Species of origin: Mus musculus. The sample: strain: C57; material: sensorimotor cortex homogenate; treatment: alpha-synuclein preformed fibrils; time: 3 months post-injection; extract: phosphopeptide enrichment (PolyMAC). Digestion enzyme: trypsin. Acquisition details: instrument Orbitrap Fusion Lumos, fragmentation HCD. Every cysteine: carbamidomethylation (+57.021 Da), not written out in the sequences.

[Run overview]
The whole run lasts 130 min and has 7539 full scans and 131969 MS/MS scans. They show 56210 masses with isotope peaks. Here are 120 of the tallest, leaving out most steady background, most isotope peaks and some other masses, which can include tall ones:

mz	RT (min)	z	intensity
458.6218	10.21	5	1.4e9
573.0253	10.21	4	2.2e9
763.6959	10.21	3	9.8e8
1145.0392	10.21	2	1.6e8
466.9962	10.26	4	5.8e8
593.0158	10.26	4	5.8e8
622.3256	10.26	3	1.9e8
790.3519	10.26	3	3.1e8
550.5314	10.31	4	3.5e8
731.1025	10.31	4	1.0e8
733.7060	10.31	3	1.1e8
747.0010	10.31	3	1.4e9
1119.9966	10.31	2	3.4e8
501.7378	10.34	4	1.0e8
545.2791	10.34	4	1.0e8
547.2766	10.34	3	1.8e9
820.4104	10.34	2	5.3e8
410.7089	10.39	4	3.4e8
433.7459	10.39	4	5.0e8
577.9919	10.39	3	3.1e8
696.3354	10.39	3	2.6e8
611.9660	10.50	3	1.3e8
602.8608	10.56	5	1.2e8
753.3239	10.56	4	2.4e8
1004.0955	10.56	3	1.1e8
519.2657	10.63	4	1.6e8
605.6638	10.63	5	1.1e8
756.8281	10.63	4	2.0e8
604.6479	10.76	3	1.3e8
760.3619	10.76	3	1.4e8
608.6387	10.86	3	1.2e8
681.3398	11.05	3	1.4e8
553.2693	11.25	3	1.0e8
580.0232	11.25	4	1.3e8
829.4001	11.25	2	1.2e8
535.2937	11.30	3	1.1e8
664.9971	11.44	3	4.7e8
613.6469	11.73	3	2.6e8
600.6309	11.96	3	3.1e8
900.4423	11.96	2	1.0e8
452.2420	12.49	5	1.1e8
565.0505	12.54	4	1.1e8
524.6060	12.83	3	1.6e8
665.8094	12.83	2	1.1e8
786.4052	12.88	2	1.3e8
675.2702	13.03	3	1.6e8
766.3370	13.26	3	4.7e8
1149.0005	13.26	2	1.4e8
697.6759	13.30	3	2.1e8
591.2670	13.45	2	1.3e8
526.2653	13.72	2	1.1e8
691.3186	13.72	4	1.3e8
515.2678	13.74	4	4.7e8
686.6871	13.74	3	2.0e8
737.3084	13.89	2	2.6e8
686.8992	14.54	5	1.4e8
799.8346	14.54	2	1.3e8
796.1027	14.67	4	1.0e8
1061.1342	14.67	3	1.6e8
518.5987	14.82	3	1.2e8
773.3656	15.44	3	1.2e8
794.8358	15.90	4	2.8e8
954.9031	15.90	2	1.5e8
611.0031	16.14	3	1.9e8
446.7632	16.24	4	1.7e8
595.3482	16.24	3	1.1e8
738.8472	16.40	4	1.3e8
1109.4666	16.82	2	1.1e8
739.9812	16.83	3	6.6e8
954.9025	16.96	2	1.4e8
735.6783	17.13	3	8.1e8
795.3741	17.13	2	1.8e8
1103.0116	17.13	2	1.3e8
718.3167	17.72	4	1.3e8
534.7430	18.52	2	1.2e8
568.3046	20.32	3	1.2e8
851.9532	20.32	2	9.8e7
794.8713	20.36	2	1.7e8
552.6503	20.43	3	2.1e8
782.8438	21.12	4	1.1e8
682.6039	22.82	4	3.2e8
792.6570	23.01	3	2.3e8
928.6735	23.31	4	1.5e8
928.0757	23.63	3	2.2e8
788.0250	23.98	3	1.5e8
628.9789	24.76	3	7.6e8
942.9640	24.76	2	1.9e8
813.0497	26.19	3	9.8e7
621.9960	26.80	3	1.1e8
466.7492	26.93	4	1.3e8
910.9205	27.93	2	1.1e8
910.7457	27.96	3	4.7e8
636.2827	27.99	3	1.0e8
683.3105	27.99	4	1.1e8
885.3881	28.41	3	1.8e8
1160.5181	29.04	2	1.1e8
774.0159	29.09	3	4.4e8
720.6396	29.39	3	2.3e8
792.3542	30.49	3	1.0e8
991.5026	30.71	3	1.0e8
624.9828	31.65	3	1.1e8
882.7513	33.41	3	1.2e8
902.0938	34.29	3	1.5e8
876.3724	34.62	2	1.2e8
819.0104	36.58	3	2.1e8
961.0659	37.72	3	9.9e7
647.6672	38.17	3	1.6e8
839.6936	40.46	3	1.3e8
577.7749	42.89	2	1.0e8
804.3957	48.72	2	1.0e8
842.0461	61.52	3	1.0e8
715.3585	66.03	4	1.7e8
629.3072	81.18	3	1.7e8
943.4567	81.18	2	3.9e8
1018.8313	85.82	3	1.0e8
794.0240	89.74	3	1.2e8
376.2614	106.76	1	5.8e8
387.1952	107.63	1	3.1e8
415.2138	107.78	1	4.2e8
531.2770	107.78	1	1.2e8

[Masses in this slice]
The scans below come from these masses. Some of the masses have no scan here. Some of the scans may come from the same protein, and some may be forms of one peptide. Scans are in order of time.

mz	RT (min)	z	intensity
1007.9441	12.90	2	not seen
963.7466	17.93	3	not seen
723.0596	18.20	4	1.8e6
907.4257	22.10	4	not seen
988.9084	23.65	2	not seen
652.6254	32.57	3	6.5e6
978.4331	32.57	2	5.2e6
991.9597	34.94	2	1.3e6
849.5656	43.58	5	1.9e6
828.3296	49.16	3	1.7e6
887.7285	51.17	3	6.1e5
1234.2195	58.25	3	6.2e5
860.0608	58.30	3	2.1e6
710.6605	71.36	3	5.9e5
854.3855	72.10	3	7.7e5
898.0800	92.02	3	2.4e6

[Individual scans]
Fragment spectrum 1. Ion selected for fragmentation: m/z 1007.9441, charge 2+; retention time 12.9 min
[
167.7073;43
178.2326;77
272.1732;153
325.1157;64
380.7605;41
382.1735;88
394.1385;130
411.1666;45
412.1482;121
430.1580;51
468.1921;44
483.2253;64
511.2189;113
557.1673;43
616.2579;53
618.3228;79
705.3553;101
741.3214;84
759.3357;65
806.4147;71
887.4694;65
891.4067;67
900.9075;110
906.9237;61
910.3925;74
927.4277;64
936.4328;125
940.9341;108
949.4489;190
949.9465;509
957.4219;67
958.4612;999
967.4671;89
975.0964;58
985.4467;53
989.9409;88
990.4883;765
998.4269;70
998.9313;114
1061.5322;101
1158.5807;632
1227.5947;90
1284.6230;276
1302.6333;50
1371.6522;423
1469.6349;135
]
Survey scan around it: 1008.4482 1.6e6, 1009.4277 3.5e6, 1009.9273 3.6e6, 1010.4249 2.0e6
Candidate: QGSSSVSGS(ph)PAPSTSGTSTPR
Chance of being right: 98%
Source protein: Voltage-dependent P/Q-type calcium channel subunit alpha-1A (Cacna1a, P97445)
Peak annotations:
| m/z | ion |
|---|---|
| 990.49 | y10 |
| 1158.58 | y12 |
| 1371.65 | y15-H3PO4 |
| 1284.62 | y14-H3PO4 |
| 272.17 | y2 |
| 1469.63 | y15 |
| 998.93 | prec-H2O++ |
| 705.36 | y7 |
| 1061.53 | y11 |
| 1227.59 | y13-H3PO4 |
| 618.32 | y6 |
| 759.34 | b9-H3PO4 |
| 927.43 | b11-H3PO4 |
| 616.26 | b7-NH3 |
| 430.16 | b5-NH3 |

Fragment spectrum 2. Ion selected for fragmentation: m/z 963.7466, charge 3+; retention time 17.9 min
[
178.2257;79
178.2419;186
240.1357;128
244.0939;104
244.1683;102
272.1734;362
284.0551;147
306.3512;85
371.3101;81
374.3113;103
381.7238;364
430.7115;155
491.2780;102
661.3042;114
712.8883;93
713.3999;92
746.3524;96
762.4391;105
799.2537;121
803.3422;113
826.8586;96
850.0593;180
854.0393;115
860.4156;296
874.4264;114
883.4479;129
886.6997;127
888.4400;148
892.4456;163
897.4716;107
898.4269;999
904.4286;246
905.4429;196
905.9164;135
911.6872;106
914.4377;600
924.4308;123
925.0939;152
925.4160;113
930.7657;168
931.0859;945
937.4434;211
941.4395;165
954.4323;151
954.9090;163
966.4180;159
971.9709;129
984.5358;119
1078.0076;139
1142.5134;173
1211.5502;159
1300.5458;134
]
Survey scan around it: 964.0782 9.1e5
Candidate: GADYTEPDS(ph)PREPPGGAHDPAPRS(ph)PR
Chance of being right: 90%
Source protein: Voltage-dependent P/Q-type calcium channel subunit alpha-1A (Cacna1a, P97445)
Peak annotations:
| m/z | ion |
|---|---|
| 931.09 | prec-H3PO4+++ |
| 381.72 | y7-H3PO4++ |
| 272.17 | y2 |
| 860.42 | y7 |
| 937.44 | y17++ |
| 1142.51 | y21-H3PO4++ |
| 966.42 | b19-H3PO4++ |
| 430.71 | y7++ |
| 1078.01 | y20-H3PO4++ |
| 1300.55 | b12-H3PO4 |
| 971.97 | y18-H3PO4++ |
| 762.44 | y7-H3PO4 |
| 244.09 | b3 |
| 746.35 | y14++ |

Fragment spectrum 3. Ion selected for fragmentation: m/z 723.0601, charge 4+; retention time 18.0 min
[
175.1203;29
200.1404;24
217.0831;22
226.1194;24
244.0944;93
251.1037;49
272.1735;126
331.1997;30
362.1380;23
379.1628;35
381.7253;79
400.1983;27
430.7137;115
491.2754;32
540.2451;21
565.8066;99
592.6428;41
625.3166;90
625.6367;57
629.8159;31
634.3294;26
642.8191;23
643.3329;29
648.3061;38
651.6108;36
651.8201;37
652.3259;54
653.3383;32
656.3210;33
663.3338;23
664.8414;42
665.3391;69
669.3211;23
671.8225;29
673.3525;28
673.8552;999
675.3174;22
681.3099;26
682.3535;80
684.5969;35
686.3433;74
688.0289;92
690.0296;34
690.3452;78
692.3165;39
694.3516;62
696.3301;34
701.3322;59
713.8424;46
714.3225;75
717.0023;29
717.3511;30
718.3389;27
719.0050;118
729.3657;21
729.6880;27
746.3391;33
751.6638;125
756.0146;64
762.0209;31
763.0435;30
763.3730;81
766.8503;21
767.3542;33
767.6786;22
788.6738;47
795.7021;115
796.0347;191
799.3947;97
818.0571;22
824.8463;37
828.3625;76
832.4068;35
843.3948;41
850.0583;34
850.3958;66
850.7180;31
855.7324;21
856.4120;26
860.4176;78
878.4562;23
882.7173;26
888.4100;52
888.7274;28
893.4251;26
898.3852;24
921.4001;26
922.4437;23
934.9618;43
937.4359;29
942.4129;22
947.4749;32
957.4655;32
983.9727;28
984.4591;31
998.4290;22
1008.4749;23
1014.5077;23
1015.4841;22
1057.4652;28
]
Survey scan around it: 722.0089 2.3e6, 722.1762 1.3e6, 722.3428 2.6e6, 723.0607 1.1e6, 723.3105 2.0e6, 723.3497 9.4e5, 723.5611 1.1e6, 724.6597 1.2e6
Candidate: GADYTEPDS(ph)PREPPGGAHDPAPRS(ph)PR
Chance of being right: 45%
Other possibilities: GADYT(ph)EPDSPREPPGGAHDPAPRS(ph)PR (40%); none of these (15%)
The site of the modification is ambiguous.
Source protein: Voltage-dependent P/Q-type calcium channel subunit alpha-1A (Cacna1a, P97445)
Peak annotations, assuming the first:
| m/z | ion |
|---|---|
| 272.17 | y2 |
| 751.66 | y20+++ |
| 430.71 | y7++ |
| 244.09 | b3 |
| 763.37 | y6 |
| 381.73 | y7-H3PO4++ |
| 860.42 | y7 |
| 828.36 | y22+++ |
| 843.39 | y7-NH3 |
| 175.12 | y1 |
| 882.72 | y23+++ |

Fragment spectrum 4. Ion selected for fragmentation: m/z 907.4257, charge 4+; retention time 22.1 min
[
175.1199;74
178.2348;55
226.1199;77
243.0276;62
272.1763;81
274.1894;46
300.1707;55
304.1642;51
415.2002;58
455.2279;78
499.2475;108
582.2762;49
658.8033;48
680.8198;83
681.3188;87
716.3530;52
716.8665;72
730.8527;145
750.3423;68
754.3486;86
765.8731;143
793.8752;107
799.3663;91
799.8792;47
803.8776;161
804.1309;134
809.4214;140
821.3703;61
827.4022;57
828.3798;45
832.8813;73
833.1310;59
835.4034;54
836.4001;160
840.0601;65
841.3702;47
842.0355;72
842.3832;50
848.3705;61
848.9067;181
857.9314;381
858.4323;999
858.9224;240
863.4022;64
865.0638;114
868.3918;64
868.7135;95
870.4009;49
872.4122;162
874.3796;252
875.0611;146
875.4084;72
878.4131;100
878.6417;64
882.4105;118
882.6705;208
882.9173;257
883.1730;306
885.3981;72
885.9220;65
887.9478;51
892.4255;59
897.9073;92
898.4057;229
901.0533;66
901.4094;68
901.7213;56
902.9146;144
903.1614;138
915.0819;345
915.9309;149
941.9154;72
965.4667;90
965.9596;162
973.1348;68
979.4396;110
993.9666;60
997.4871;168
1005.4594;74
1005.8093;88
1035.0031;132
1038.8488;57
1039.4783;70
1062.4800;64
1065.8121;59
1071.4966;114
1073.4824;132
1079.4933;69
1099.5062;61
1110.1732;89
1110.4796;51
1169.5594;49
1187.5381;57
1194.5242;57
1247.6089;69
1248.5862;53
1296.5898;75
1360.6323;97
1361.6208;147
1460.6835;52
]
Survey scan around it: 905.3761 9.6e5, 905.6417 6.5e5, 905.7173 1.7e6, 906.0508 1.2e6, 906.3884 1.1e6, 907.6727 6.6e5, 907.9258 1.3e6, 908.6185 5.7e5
Candidate: IWDPTPSHTPAGAATPGRGDT(ph)PGHATPGHGGATSSAR
Chance of being right: 80%
Other possibilities: none of these (20%)
Source protein: Splicing factor 3B subunit 1 (Sf3b1, Q99NB9), if the peptide is right
Peak annotations:
| m/z | ion |
|---|---|
| 883.17 | prec-H3PO4++++ isotope |
| 882.92 | prec-H3PO4++++ |
| 898.41 | y29+++ |
| 997.49 | y11 |
| 803.88 | y34++++ |
| 730.85 | y16++ |
| 902.91 | prec-H2O++++ |
| 903.16 | prec-NH3++++ |
| 804.13 | y34++++ isotope |
| 1035.00 | b21-H3PO4++ |
| 882.41 | y10-H2O |
| 1071.50 | y34+++ |
| 499.25 | y11++ |
| 272.18 | a2 |
| 455.23 | y15+++ |
| 226.12 | internal-PAG |
| 1296.59 | y28++ |
| 175.12 | y1 |
| 1005.46 | y32+++ |
| 1247.61 | y28-H3PO4++ |
| 1062.48 | y22++ |
| 821.37 | y17++ |
| 415.20 | b3 |
| 300.17 | b2 |
| 1460.68 | y16 |
| 1169.56 | y13 |

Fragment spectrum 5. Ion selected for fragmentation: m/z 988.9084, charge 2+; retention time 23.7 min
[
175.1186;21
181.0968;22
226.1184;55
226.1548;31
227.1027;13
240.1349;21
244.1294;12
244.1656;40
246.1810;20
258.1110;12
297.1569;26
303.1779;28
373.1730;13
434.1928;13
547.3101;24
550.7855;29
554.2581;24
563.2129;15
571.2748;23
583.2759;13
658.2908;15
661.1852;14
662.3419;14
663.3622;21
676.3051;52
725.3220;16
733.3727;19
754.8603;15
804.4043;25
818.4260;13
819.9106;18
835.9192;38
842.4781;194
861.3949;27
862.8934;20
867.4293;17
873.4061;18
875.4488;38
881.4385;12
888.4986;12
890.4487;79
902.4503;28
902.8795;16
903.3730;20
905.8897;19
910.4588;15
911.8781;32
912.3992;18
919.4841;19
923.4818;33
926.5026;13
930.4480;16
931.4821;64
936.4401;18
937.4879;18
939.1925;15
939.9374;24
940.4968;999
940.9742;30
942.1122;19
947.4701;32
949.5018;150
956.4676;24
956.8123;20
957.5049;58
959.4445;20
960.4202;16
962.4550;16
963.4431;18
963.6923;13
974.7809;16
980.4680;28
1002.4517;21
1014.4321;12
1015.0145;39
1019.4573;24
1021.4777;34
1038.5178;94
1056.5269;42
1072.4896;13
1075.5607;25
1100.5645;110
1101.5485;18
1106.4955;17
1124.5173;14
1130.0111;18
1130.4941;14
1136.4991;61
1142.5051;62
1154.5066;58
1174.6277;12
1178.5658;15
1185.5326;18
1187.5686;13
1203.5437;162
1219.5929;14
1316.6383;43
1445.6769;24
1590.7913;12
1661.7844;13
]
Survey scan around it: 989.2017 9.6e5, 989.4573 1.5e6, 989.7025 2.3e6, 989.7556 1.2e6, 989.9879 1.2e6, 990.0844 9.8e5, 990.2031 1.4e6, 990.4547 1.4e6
Candidate: AYSGS(ph)DLPSGTGSGGGGADGAR
Chance of being right: 50%
Other possibilities: AYS(ph)GSDLPSGTGSGGGGADGAR (35%)
The site of the modification is ambiguous.
Source protein: E3 ubiquitin-protein ligase ZNRF2 (Znrf2, Q71FD5)
Peak annotations, assuming the first:
| m/z | ion |
|---|---|
| 1203.54 | y15 |
| 676.31 | b7-H3PO4 |
| 1316.64 | y16 |
| 303.18 | y3 |
| 861.39 | y11 |
| 1019.46 | y13 |
| 939.94 | prec-H3PO4++ |
| 175.12 | y1 |
| 1185.53 | y15-H2O |
| 1106.50 | y14 |
| 563.21 | b6-H3PO4 |
| 661.19 | b6 |

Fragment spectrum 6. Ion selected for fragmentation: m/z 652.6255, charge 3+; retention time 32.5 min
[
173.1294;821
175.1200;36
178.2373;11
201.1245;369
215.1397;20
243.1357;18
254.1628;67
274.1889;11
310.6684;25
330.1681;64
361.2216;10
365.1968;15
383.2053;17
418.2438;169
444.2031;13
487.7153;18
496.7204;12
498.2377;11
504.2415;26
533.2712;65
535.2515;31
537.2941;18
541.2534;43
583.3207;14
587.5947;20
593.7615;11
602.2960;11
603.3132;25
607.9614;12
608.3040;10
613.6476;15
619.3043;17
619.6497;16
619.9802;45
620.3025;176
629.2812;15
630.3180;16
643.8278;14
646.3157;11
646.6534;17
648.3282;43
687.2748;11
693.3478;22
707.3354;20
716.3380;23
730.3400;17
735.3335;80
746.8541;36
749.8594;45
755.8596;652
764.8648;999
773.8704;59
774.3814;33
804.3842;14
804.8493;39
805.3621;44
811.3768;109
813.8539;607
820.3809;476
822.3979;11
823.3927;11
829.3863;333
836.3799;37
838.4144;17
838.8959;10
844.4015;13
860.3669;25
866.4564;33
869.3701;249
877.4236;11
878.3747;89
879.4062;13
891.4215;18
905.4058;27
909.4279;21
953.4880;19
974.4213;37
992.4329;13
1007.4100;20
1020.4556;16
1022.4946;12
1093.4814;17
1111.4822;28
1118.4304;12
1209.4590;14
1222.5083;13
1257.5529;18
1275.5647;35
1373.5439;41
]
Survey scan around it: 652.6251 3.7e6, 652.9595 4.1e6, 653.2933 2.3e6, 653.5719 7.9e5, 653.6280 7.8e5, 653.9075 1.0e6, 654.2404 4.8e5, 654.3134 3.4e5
Candidate: SLEPRPWSS(ph)TDSDGSVR
Chance of being right: 90%
Source protein: R3H domain-containing protein 2 (R3hdm2, Q80TM6)
Peak annotations:
| m/z | ion |
|---|---|
| 764.86 | y14-H3PO4++ |
| 173.13 | a2 |
| 813.85 | y14++ |
| 201.12 | b2 |
| 829.39 | y15-H3PO4++ |
| 869.37 | y15-H2O++ |
| 620.30 | y6 |
| 418.24 | y4 |
| 878.37 | y15++ |
| 735.33 | y7 |
| 254.16 | internal-PR |
| 533.27 | y5 |
| 330.17 | b3 |
| 1373.54 | y12 |
| 804.85 | y14-H2O++ |
| 836.38 | y8 |
| 175.12 | y1 |
| 1275.56 | y12-H3PO4 |
| 866.46 | b7 |
| 905.41 | y9-H3PO4 |
| 716.34 | y13-H3PO4++ |
| 215.14 | internal-LE-CO |
| 953.49 | b8 |
| 243.14 | internal-LE |
| 537.29 | internal-PRPW |
| 383.21 | internal-EPR |
| 365.20 | internal-EPR-H2O |
| 583.32 | b5 |
| 992.43 | y10-H3PO4 |
| 496.72 | y10-H3PO4++ |
| 274.19 | y2 |
| 602.30 | y6-H2O |
| 687.27 | y12++ |
| 361.22 | y3 |

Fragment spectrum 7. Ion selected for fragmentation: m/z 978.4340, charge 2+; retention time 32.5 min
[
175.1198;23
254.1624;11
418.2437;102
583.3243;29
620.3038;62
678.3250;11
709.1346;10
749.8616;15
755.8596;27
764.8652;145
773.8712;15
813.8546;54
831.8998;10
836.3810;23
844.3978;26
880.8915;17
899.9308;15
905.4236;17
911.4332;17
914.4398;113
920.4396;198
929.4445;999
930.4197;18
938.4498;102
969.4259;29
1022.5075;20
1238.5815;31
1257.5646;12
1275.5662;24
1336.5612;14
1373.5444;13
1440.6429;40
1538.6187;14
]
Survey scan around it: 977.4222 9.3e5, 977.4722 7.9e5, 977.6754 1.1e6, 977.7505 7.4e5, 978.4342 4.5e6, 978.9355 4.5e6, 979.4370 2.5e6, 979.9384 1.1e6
Candidate: SLEPRPWSS(ph)TDSDGSVR
Chance of being right: 50%
Other possibilities: SLEPRPWS(ph)STDSDGSVR (40%)
The site of the modification is ambiguous.
Source protein: R3H domain-containing protein 2 (R3hdm2, Q80TM6)
Peak annotations, assuming the first:
| m/z | ion |
|---|---|
| 929.44 | prec-H3PO4++ |
| 764.87 | y14-H3PO4++ |
| 418.24 | y4 |
| 620.30 | y6 |
| 813.85 | y14++ |
| 1440.64 | b13-H3PO4 |
| 1238.58 | b11-H3PO4 |
| 583.32 | b5 |
| 969.43 | prec-H2O++ |
| 1275.57 | y12-H3PO4 |
| 836.38 | y8 |
| 175.12 | y1 |
| 1022.51 | b9-H3PO4 |
| 1538.62 | b13 |
| 1336.56 | b11 |
| 1373.54 | y12 |
| 254.16 | internal-PR |

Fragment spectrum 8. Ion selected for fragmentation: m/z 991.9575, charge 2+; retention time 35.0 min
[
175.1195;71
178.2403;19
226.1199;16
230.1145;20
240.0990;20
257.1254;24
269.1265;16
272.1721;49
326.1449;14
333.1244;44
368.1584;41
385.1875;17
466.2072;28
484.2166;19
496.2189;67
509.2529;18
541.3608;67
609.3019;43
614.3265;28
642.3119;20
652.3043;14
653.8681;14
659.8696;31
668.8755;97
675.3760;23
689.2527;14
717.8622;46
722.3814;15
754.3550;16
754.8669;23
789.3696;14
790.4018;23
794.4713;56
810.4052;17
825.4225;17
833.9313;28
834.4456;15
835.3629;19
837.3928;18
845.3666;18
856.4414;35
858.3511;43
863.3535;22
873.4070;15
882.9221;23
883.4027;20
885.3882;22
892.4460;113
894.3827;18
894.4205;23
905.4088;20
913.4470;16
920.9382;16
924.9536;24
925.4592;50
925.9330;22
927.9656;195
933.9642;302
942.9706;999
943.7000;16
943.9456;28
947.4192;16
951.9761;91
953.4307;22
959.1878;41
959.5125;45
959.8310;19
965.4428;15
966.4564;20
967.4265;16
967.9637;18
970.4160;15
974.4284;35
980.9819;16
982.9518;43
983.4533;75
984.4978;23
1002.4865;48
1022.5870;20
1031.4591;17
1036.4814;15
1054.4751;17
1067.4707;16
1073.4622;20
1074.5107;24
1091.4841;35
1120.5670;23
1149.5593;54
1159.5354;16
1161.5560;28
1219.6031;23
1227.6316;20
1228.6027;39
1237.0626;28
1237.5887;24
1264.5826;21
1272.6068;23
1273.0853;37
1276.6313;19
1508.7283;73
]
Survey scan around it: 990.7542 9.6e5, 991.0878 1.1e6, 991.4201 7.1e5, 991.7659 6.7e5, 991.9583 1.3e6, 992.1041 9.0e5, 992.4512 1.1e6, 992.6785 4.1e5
Candidate: SMGTGDSAGVEVPSS(ph)PLRR
Chance of being right: 70%
Other possibilities: SMGTGDSAGVEVPS(ph)SPLRR (20%)
The site of the modification is ambiguous.
Source protein: Zinc finger C3HC-type protein 1 (Zc3hc1, Q80YV2)
Peak annotations, assuming the first:
| m/z | ion |
|---|---|
| 942.97 | prec-H3PO4++ |
| 892.45 | y7 |
| 668.88 | y13-H3PO4++ |
| 983.45 | prec-NH3++ |
| 175.12 | y1 |
| 541.36 | y4 |
| 794.47 | y7-H3PO4 |
| 717.86 | y13++ |
| 982.95 | prec-H2O++ |
| 1091.48 | b12 |
| 833.93 | y17-H3PO4++ |
| 1219.60 | y10 |
| 1120.57 | y9 |
| 882.92 | y17++ |
| 863.35 | b10 |
| 1022.59 | y9-H3PO4 |
| 1073.46 | b12-H2O |
| 835.36 | a10 |
| 1276.63 | y11 |
| 845.37 | b10-H2O |
| 689.25 | b8-H2O |

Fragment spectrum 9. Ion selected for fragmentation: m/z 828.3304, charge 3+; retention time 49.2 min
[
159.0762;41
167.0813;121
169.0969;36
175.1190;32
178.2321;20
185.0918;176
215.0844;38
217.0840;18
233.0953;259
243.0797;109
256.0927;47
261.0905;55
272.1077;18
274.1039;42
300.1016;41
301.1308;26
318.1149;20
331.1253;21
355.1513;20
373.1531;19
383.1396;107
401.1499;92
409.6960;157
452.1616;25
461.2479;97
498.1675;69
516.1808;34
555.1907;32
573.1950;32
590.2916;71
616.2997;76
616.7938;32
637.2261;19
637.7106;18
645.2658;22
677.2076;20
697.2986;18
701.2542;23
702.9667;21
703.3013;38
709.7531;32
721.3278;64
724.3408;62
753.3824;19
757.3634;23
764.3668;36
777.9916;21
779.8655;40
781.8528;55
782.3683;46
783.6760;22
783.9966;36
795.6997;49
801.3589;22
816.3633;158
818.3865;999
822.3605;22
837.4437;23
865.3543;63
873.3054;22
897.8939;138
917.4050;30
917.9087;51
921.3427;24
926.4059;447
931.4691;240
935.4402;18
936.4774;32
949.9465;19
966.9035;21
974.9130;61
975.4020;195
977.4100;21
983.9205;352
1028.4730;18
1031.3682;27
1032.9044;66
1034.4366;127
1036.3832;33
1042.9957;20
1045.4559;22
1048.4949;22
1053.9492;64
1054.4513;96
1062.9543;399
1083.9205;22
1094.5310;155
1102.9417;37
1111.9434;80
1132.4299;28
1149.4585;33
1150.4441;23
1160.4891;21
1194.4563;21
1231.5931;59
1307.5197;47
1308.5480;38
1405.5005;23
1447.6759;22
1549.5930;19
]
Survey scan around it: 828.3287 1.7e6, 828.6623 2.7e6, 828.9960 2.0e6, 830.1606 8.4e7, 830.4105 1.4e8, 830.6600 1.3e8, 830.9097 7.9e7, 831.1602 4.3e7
Candidate: EMGTDGYS(ph)DSEHYLPMEGQTR
Chance of being right: 99%
Source protein: Voltage-dependent P/Q-type calcium channel subunit alpha-1A (Cacna1a, P97445)
Peak annotations:
| m/z | ion |
|---|---|
| 818.39 | y7 |
| 926.41 | y16-H3PO4++ |
| 1062.95 | y19-H3PO4++ |
| 983.92 | y17-H3PO4++ |
| 233.10 | a2 |
| 931.47 | y8 |
| 975.40 | y16++ |
| 816.36 | y14-H3PO4++ |
| 409.70 | y7++ |
| 1094.53 | y9 |
| 897.89 | y15-H3PO4++ |
| 1034.44 | y18-H3PO4++ |
| 243.08 | b2-H2O |
| 461.25 | y4 |
| 401.15 | b4-H2O |
| 1111.94 | y19++ |
| 616.30 | y10++ |
| 590.29 | y5 |
| 1032.90 | y17++ |
| 721.33 | y6 |
| 865.35 | y14++ |
| 724.34 | y12++ |
| 1231.59 | y10 |
| 781.85 | y13++ |
| 261.09 | b2 |
| 256.09 | internal-GTD-H2O |
| 274.10 | internal-GTD |
| 159.08 | internal-GT |
| 300.10 | b3-H2O |
| 1102.94 | y19-H2O++ |
| 516.18 | b5-H2O |
| 573.20 | b6-H2O |
| 175.12 | y1 |
| 1031.37 | b18-H2O++ |
| 301.13 | internal-HY |
| 1447.68 | y12 |
| 801.36 | y7-NH3 |
| 331.13 | internal-GTDG |
| 318.11 | b3 |
| 217.08 | internal-TD |

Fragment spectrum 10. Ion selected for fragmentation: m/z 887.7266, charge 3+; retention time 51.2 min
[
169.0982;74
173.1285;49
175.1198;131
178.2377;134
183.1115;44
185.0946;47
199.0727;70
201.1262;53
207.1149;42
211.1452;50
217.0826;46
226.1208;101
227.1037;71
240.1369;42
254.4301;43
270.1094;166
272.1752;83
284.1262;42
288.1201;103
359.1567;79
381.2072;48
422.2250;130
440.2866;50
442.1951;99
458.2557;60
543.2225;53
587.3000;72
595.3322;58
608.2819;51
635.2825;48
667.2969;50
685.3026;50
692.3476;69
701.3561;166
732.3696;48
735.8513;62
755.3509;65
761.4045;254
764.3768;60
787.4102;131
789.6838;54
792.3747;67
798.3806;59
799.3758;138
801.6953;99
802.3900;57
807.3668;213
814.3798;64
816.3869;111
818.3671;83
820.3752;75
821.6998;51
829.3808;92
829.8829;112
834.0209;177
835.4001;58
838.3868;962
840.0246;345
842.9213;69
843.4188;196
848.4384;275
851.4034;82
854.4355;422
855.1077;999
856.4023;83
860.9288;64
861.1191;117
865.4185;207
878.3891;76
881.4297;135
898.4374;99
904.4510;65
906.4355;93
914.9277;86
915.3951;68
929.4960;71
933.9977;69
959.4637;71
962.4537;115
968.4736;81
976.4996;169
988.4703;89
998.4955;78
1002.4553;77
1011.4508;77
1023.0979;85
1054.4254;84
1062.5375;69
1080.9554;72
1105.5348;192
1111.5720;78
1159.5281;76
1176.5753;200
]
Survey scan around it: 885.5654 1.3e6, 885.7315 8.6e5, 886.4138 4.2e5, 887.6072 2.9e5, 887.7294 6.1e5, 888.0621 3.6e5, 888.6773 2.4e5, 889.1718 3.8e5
Candidate: DTAATFQSVDGS(ph)PQAEQSPLESTSK
Chance of being right: 75%
Other possibilities: DTAATFQS(ph)VDGSPQAEQSPLESTSK (15%)
The site of the modification is ambiguous.
Source protein: Zinc finger C3HC-type protein 1 (Zc3hc1, Q80YV2)
Peak annotations, assuming the first:
| m/z | ion |
|---|---|
| 848.44 | y8 |
| 761.40 | y7 |
| 1176.58 | y11 |
| 1105.53 | y10 |
| 976.50 | y9 |
| 270.11 | b3-H2O |
| 701.36 | y13++ |
| 422.23 | y4 |
| 288.12 | b3 |
| 442.20 | b5-H2O |
| 914.93 | y18-H3PO4++ |
| 359.16 | b4 |
| 959.46 | y9-NH3 |
| 199.07 | b2-H2O |
| 692.35 | y13-H2O++ |
| 735.85 | y14-H3PO4++ |
| 764.38 | y15-H3PO4++ |
| 381.21 | y7++ |
| 217.08 | b2 |

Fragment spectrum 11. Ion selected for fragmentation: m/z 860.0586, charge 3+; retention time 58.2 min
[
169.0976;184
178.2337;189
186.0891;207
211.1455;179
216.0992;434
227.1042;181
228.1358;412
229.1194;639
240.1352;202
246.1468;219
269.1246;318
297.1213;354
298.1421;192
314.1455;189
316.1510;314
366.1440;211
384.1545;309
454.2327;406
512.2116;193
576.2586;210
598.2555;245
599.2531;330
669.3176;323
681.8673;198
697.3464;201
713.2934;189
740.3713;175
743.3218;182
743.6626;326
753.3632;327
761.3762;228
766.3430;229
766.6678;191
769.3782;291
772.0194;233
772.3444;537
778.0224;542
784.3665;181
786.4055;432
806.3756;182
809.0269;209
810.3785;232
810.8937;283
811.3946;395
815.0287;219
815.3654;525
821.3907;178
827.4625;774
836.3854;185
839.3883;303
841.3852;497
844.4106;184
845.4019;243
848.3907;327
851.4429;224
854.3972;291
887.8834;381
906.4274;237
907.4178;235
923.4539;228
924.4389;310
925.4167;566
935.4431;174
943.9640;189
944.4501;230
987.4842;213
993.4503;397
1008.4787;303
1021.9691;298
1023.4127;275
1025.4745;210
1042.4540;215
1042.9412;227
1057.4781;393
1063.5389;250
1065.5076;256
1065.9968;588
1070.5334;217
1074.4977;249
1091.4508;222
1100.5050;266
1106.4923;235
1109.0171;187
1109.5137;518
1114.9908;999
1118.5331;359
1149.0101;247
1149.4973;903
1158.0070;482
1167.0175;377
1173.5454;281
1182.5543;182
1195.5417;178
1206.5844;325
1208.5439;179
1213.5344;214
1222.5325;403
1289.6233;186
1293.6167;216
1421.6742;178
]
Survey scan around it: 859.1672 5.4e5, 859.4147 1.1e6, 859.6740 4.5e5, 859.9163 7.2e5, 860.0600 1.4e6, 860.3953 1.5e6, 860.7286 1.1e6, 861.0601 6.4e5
Candidate: QGGASQSDKT(ph)PEELFHPLGADSQV
Chance of being right: 95%
Other possibilities: QGGASQS(ph)DKTPEELFHPLGADSQV (5%)
The site of the modification is ambiguous.
Source protein: Solute carrier family 2, facilitated glucose transporter member 1 (Slc2a1, P17809)
Peak annotations, assuming the first:
| m/z | ion |
|---|---|
| 1114.99 | b21-NH3++ |
| 229.12 | y2-NH3 |
| 1066.00 | b20++ |
| 841.39 | b9-H2O |
| 1158.01 | b22-H2O++ |
| 216.10 | internal-GAS |
| 786.41 | y8 |
| 228.14 | y2-H2O |
| 454.23 | internal-PLGAD |
| 1222.53 | b23-NH3++ |
| 993.45 | b18-NH3++ |
| 811.39 | y15-H3PO4++ |
| 1057.48 | b20-NH3++ |
| 887.88 | b16-H2O++ |
| 1167.02 | b22++ |
| 297.12 | b4-NH3 |
| 599.25 | b7-NH3 |
| 753.36 | internal-PEELFH |
| 316.15 | y3-NH3 |
| 924.44 | y16++ |
| 384.15 | b5-NH3 |
| 769.38 | y8-NH3 |
| 598.26 | b7-H2O |
| 761.38 | y14-NH3++ |
| 246.15 | y2 |
| 1070.53 | y10 |
| 1025.47 | y18++ |
| 186.09 | b2 |
| 512.21 | b6-NH3 |
| 314.15 | b4 |
| 713.29 | b8-H2O |

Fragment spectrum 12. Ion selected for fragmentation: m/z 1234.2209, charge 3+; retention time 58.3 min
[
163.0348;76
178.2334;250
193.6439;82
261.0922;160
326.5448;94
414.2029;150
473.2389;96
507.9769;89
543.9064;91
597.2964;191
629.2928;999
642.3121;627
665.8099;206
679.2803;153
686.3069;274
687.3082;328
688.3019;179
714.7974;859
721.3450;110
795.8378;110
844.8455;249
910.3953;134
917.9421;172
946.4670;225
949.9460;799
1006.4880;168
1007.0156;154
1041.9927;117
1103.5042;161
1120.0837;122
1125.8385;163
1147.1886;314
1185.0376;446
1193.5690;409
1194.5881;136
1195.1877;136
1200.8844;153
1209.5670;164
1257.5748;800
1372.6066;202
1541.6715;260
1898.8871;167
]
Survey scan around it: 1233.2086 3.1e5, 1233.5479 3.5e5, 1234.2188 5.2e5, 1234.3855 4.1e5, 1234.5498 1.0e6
Candidate: MEPPS(ph)PTQEGGPSQNALPSTQLDPGGGLM(ox)AHEGGMK as its M+1 isotope
Chance of being right: 30%
Other possibilities: MEPPS(ph)PTQEGGPSQNALPSTQLDPGGGLMAHEGGM(ox)K as its M+1 isotope (10%); MEPPSPTQEGGPS(ph)QNALPSTQLDPGGGLM(ox)AHEGGMK as its M+1 isotope (10%); none of these (50%)
The site of the modification is ambiguous.
Source protein: Voltage-dependent P/Q-type calcium channel subunit alpha-1A (Cacna1a, P97445), if the peptide is right
Peak annotations, assuming the first:
| m/z | ion |
|---|---|
| 629.29 | y13++ |
| 1257.57 | y13 |
| 949.95 | y19++ |
| 642.31 | internal-PSTQLD |
| 1147.19 | y34+++ |
| 1372.61 | y14 |
| 597.30 | y13-CH4SO++ |
| 917.94 | y19-CH4SO++ |
| 1006.49 | y20++ |
| 1898.89 | y19 |
| 1103.50 | y11 |
| 261.09 | b2 |
| 414.20 | internal-PSTQ |

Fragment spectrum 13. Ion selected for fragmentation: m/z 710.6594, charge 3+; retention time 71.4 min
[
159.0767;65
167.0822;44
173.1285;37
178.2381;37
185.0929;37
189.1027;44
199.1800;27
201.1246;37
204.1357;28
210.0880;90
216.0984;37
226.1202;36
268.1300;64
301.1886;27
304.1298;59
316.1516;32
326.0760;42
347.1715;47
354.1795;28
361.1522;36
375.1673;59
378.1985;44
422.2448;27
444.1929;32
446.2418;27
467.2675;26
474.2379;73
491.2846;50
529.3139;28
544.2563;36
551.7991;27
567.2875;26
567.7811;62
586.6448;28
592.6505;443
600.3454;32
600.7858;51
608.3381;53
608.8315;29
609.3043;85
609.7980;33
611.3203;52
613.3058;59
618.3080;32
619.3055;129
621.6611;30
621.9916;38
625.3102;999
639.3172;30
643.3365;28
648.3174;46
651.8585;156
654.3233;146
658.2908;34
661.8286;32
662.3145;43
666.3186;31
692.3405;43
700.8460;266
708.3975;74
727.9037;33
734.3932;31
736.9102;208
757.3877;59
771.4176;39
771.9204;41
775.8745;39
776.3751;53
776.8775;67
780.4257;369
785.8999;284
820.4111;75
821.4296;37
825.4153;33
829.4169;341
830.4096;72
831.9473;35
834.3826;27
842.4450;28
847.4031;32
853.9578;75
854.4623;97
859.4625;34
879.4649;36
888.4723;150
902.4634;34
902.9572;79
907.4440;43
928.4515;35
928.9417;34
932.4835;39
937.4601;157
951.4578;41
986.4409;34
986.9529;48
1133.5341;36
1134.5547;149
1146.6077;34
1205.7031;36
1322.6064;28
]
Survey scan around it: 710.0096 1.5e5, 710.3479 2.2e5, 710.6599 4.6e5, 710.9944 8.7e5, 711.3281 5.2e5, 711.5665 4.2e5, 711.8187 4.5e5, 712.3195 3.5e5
Candidate: ASS(ph)FSGISILTRGDS(ph)IGSSK
Chance of being right: 90%
Other possibilities: ASS(ph)FSGISILT(ph)RGDSIGSSK (5%)
The site of the modification is ambiguous.
Source protein: R3H domain-containing protein 2 (R3hdm2, Q80TM6)
Peak annotations, assuming the first:
| m/z | ion |
|---|---|
| 780.43 | y16-H3PO4++ |
| 829.42 | y16++ |
| 785.90 | y15++ |
| 700.85 | y13++ |
| 736.91 | y15-H3PO4++ |
| 937.46 | y18-H3PO4++ |
| 651.86 | y13-H3PO4++ |
| 854.46 | y17-H3PO4++ isotope |
| 902.96 | y17++ |
| 820.41 | y16-H2O++ |
| 853.96 | y17-H3PO4++ |
| 708.40 | y14-H3PO4++ |
| 159.08 | b2 |
| 757.39 | y14++ |
| 375.17 | b4-H3PO4 |
| 608.34 | y12-H3PO4++ |
| 600.79 | y11++ |
| 491.28 | y5 |
| 648.32 | y12-H2O++ |
| 378.20 | y4 |
| 692.34 | y13-NH3++ |
| 326.08 | b3 |
| 658.29 | y6 |
| 986.44 | y9 |
| 551.80 | y11-H3PO4++ |

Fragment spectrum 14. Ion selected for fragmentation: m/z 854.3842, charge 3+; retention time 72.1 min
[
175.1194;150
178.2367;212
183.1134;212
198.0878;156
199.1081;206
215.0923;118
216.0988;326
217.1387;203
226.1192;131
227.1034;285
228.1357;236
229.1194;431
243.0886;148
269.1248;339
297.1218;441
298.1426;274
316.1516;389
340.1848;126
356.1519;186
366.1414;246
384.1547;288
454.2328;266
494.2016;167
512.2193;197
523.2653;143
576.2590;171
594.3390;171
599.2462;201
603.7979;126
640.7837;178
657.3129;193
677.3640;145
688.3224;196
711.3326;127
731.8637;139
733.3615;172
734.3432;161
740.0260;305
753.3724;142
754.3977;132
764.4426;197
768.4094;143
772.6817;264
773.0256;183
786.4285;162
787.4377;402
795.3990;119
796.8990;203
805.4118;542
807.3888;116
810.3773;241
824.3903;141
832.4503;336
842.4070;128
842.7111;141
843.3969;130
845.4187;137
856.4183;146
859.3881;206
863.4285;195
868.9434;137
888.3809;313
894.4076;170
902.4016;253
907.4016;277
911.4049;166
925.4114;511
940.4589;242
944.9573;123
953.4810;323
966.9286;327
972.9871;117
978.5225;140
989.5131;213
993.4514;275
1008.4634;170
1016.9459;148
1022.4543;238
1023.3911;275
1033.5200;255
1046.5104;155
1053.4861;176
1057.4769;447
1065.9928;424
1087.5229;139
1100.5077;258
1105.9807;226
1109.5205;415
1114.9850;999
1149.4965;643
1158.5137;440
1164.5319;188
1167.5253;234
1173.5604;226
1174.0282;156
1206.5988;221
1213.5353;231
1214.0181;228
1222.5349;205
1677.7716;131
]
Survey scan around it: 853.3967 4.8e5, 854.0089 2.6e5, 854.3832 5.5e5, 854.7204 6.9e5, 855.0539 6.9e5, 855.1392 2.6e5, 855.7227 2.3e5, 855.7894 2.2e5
Against scan 11, the neutral mass is about 17.02 Da lighter. Shifted by that mass, divided by the ion's charge: scan 11's b4 to 297.12, b20++ to 1057.48, b22++ to 1158.51.
Candidate: (pyro)-QGGASQSDKT(ph)PEELFHPLGADSQV
Chance of being right: 70%
Other possibilities: (pyro)-QGGASQS(ph)DKTPEELFHPLGADSQV (25%); (pyro)-QGGAS(ph)QSDKTPEELFHPLGADSQV (5%)
The site of the modification is ambiguous.
Source protein: Solute carrier family 2, facilitated glucose transporter member 1 (Slc2a1, P17809)
Peak annotations, assuming the first:
| m/z | ion |
|---|---|
| 1114.99 | b21++ |
| 1149.50 | b22-H2O++ |
| 925.41 | b10-H3PO4 |
| 1057.48 | b20++ |
| 297.12 | b4 |
| 1158.51 | b22++ |
| 229.12 | y2-NH3 |
| 1065.99 | b21-H3PO4++ |
| 1109.52 | b22-H3PO4++ |
| 316.15 | y3-NH3 |
| 269.12 | a4 |
| 216.10 | internal-SQ |
| 888.38 | b16++ |
| 384.15 | b5 |
| 227.10 | internal-PE |
| 1023.39 | b10 |
| 993.45 | b18++ |
| 454.23 | internal-PLGAD |
| 366.14 | b5-H2O |
| 1022.45 | b11-H3PO4 |
| 228.14 | y2-H2O |
| 1213.54 | b23-H2O++ |
| 1214.02 | b23-NH3++ |
| 1173.56 | b23-H3PO4++ |
| 1105.98 | b21-H2O++ |
| 199.11 | internal-PE-CO |
| 1222.53 | b23++ |
| 599.25 | b7 |
| 512.22 | b6 |
| 356.15 | internal-PEE |
| 640.78 | b13-H3PO4++ |
| 1053.49 | y10-NH3 |
| 576.26 | y6 |
| 1008.46 | b20-H3PO4++ |
| 494.20 | b6-H2O |
| 198.09 | a3 |
| 1016.95 | y18-NH3++ |
| 768.41 | y8-H2O |
| 1677.77 | b16-H3PO4 |
| 972.99 | b19-H3PO4++ |

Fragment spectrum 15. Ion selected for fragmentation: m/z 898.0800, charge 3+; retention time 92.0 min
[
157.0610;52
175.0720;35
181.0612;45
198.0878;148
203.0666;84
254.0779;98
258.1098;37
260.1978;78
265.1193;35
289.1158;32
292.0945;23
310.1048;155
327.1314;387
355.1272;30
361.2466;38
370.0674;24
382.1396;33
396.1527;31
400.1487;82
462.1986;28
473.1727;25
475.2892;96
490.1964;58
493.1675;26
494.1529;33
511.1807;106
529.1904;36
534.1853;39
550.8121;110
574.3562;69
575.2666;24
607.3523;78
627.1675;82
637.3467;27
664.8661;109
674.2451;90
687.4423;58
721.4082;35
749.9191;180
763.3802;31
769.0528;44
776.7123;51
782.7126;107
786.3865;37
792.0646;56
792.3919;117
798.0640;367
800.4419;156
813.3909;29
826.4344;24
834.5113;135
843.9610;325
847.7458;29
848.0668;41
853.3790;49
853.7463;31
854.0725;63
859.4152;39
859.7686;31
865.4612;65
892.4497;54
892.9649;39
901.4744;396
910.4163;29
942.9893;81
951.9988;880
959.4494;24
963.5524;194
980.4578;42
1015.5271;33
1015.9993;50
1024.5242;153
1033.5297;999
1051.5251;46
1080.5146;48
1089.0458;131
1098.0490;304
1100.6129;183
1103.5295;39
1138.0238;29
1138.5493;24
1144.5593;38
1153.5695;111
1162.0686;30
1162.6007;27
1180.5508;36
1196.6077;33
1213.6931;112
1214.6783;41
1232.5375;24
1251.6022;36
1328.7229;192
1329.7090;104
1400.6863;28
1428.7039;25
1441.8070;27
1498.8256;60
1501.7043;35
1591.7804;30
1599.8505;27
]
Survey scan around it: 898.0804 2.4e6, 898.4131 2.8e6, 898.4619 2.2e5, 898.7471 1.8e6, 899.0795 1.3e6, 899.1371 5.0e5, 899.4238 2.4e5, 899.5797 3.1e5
Candidate: DSS(ph)QEYTDSTGIDLHEFLVNTLK
Chance of being right: 90%
Other possibilities: DS(ph)SQEYTDSTGIDLHEFLVNTLK (5%)
The site of the modification is ambiguous.
Source protein: R3H domain-containing protein 2 (R3hdm2, Q80TM6)
Peak annotations, assuming the first:
| m/z | ion |
|---|---|
| 1033.53 | y18++ |
| 952.00 | y17++ |
| 901.47 | y16++ |
| 843.96 | y15++ |
| 1098.05 | y19++ |
| 963.55 | y8 |
| 1328.72 | y11 |
| 1100.61 | y9 |
| 749.92 | y13++ |
| 800.44 | y14++ |
| 1024.52 | y18-H2O++ |
| 834.51 | y7 |
| 1089.05 | y19-H2O++ |
| 1213.69 | y10 |
| 1153.57 | y20-NH3++ |
| 550.81 | y9++ |
| 664.87 | y11++ |
| 475.29 | y4 |
| 203.07 | b2 |
| 400.15 | b4-H3PO4 |
| 627.17 | b5 |
| 942.99 | y17-H2O++ |
| 607.35 | y10++ |
| 260.20 | y2 |
| 574.36 | y5 |
| 1498.83 | y13 |
| 687.44 | y6 |
| 892.96 | y16-NH3++ |
| 361.25 | y3 |
| 258.11 | internal-QE |
| 529.19 | b5-H3PO4 |
| 265.12 | internal-YT |
| 721.41 | y12++ |
| 175.07 | a2 |
| 1441.81 | y12 |
| 370.07 | b3 |

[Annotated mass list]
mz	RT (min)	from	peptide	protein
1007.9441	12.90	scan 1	QGSSSVSGS(ph)PAPSTSGTSTPR	Cacna1a
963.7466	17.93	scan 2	GADYTEPDS(ph)PREPPGGAHDPAPRS(ph)PR	Cacna1a
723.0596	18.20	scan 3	GADYTEPDS(ph)PREPPGGAHDPAPRS(ph)PR (site uncertain)	Cacna1a
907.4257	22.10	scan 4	IWDPTPSHTPAGAATPGRGDT(ph)PGHATPGHGGATSSAR (uncertain)	Sf3b1, if the peptide is right
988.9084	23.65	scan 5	AYSGS(ph)DLPSGTGSGGGGADGAR (site uncertain)	Znrf2
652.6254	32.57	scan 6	SLEPRPWSS(ph)TDSDGSVR	R3hdm2
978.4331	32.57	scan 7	SLEPRPWSS(ph)TDSDGSVR (site uncertain)	R3hdm2
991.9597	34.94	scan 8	SMGTGDSAGVEVPSS(ph)PLRR (site uncertain)	Zc3hc1
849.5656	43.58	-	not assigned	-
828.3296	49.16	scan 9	EMGTDGYS(ph)DSEHYLPMEGQTR	Cacna1a
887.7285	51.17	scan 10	DTAATFQSVDGS(ph)PQAEQSPLESTSK (site uncertain)	Zc3hc1
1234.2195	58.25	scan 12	MEPPS(ph)PTQEGGPSQNALPSTQLDPGGGLM(ox)AHEGGMK as its M+1 isotope (only a guess)	Cacna1a, if the peptide is right
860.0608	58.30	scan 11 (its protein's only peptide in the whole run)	QGGASQSDKT(ph)PEELFHPLGADSQV (site uncertain)	Slc2a1 (rests on one peptide)
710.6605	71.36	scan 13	ASS(ph)FSGISILTRGDS(ph)IGSSK (site uncertain)	R3hdm2
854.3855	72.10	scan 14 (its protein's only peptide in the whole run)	(pyro)-QGGASQSDKT(ph)PEELFHPLGADSQV (site uncertain)	Slc2a1 (rests on one peptide)
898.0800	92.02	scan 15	DSS(ph)QEYTDSTGIDLHEFLVNTLK (site uncertain)	R3hdm2

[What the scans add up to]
- Scans 1, 2, 3 and 9: 3 peptides of Voltage-dependent P/Q-type calcium channel subunit alpha-1A (Cacna1a, P97445). These scans cover residues 2021-2041, 2212-2232 and 2295-2320 of its 2368 residues. Scan 12 may belong here too.
- Scans 6, 7, 13 and 15: 3 peptides of R3H domain-containing protein 2 (R3hdm2, Q80TM6). These scans cover residues 141-163, 354-370 and 379-398 of its 1044 residues.
- Scans 8 and 10: 2 peptides of Zinc finger C3HC-type protein 1 (Zc3hc1, Q80YV2). These scans cover residues 51-75 and 380-398 of its 501 residues.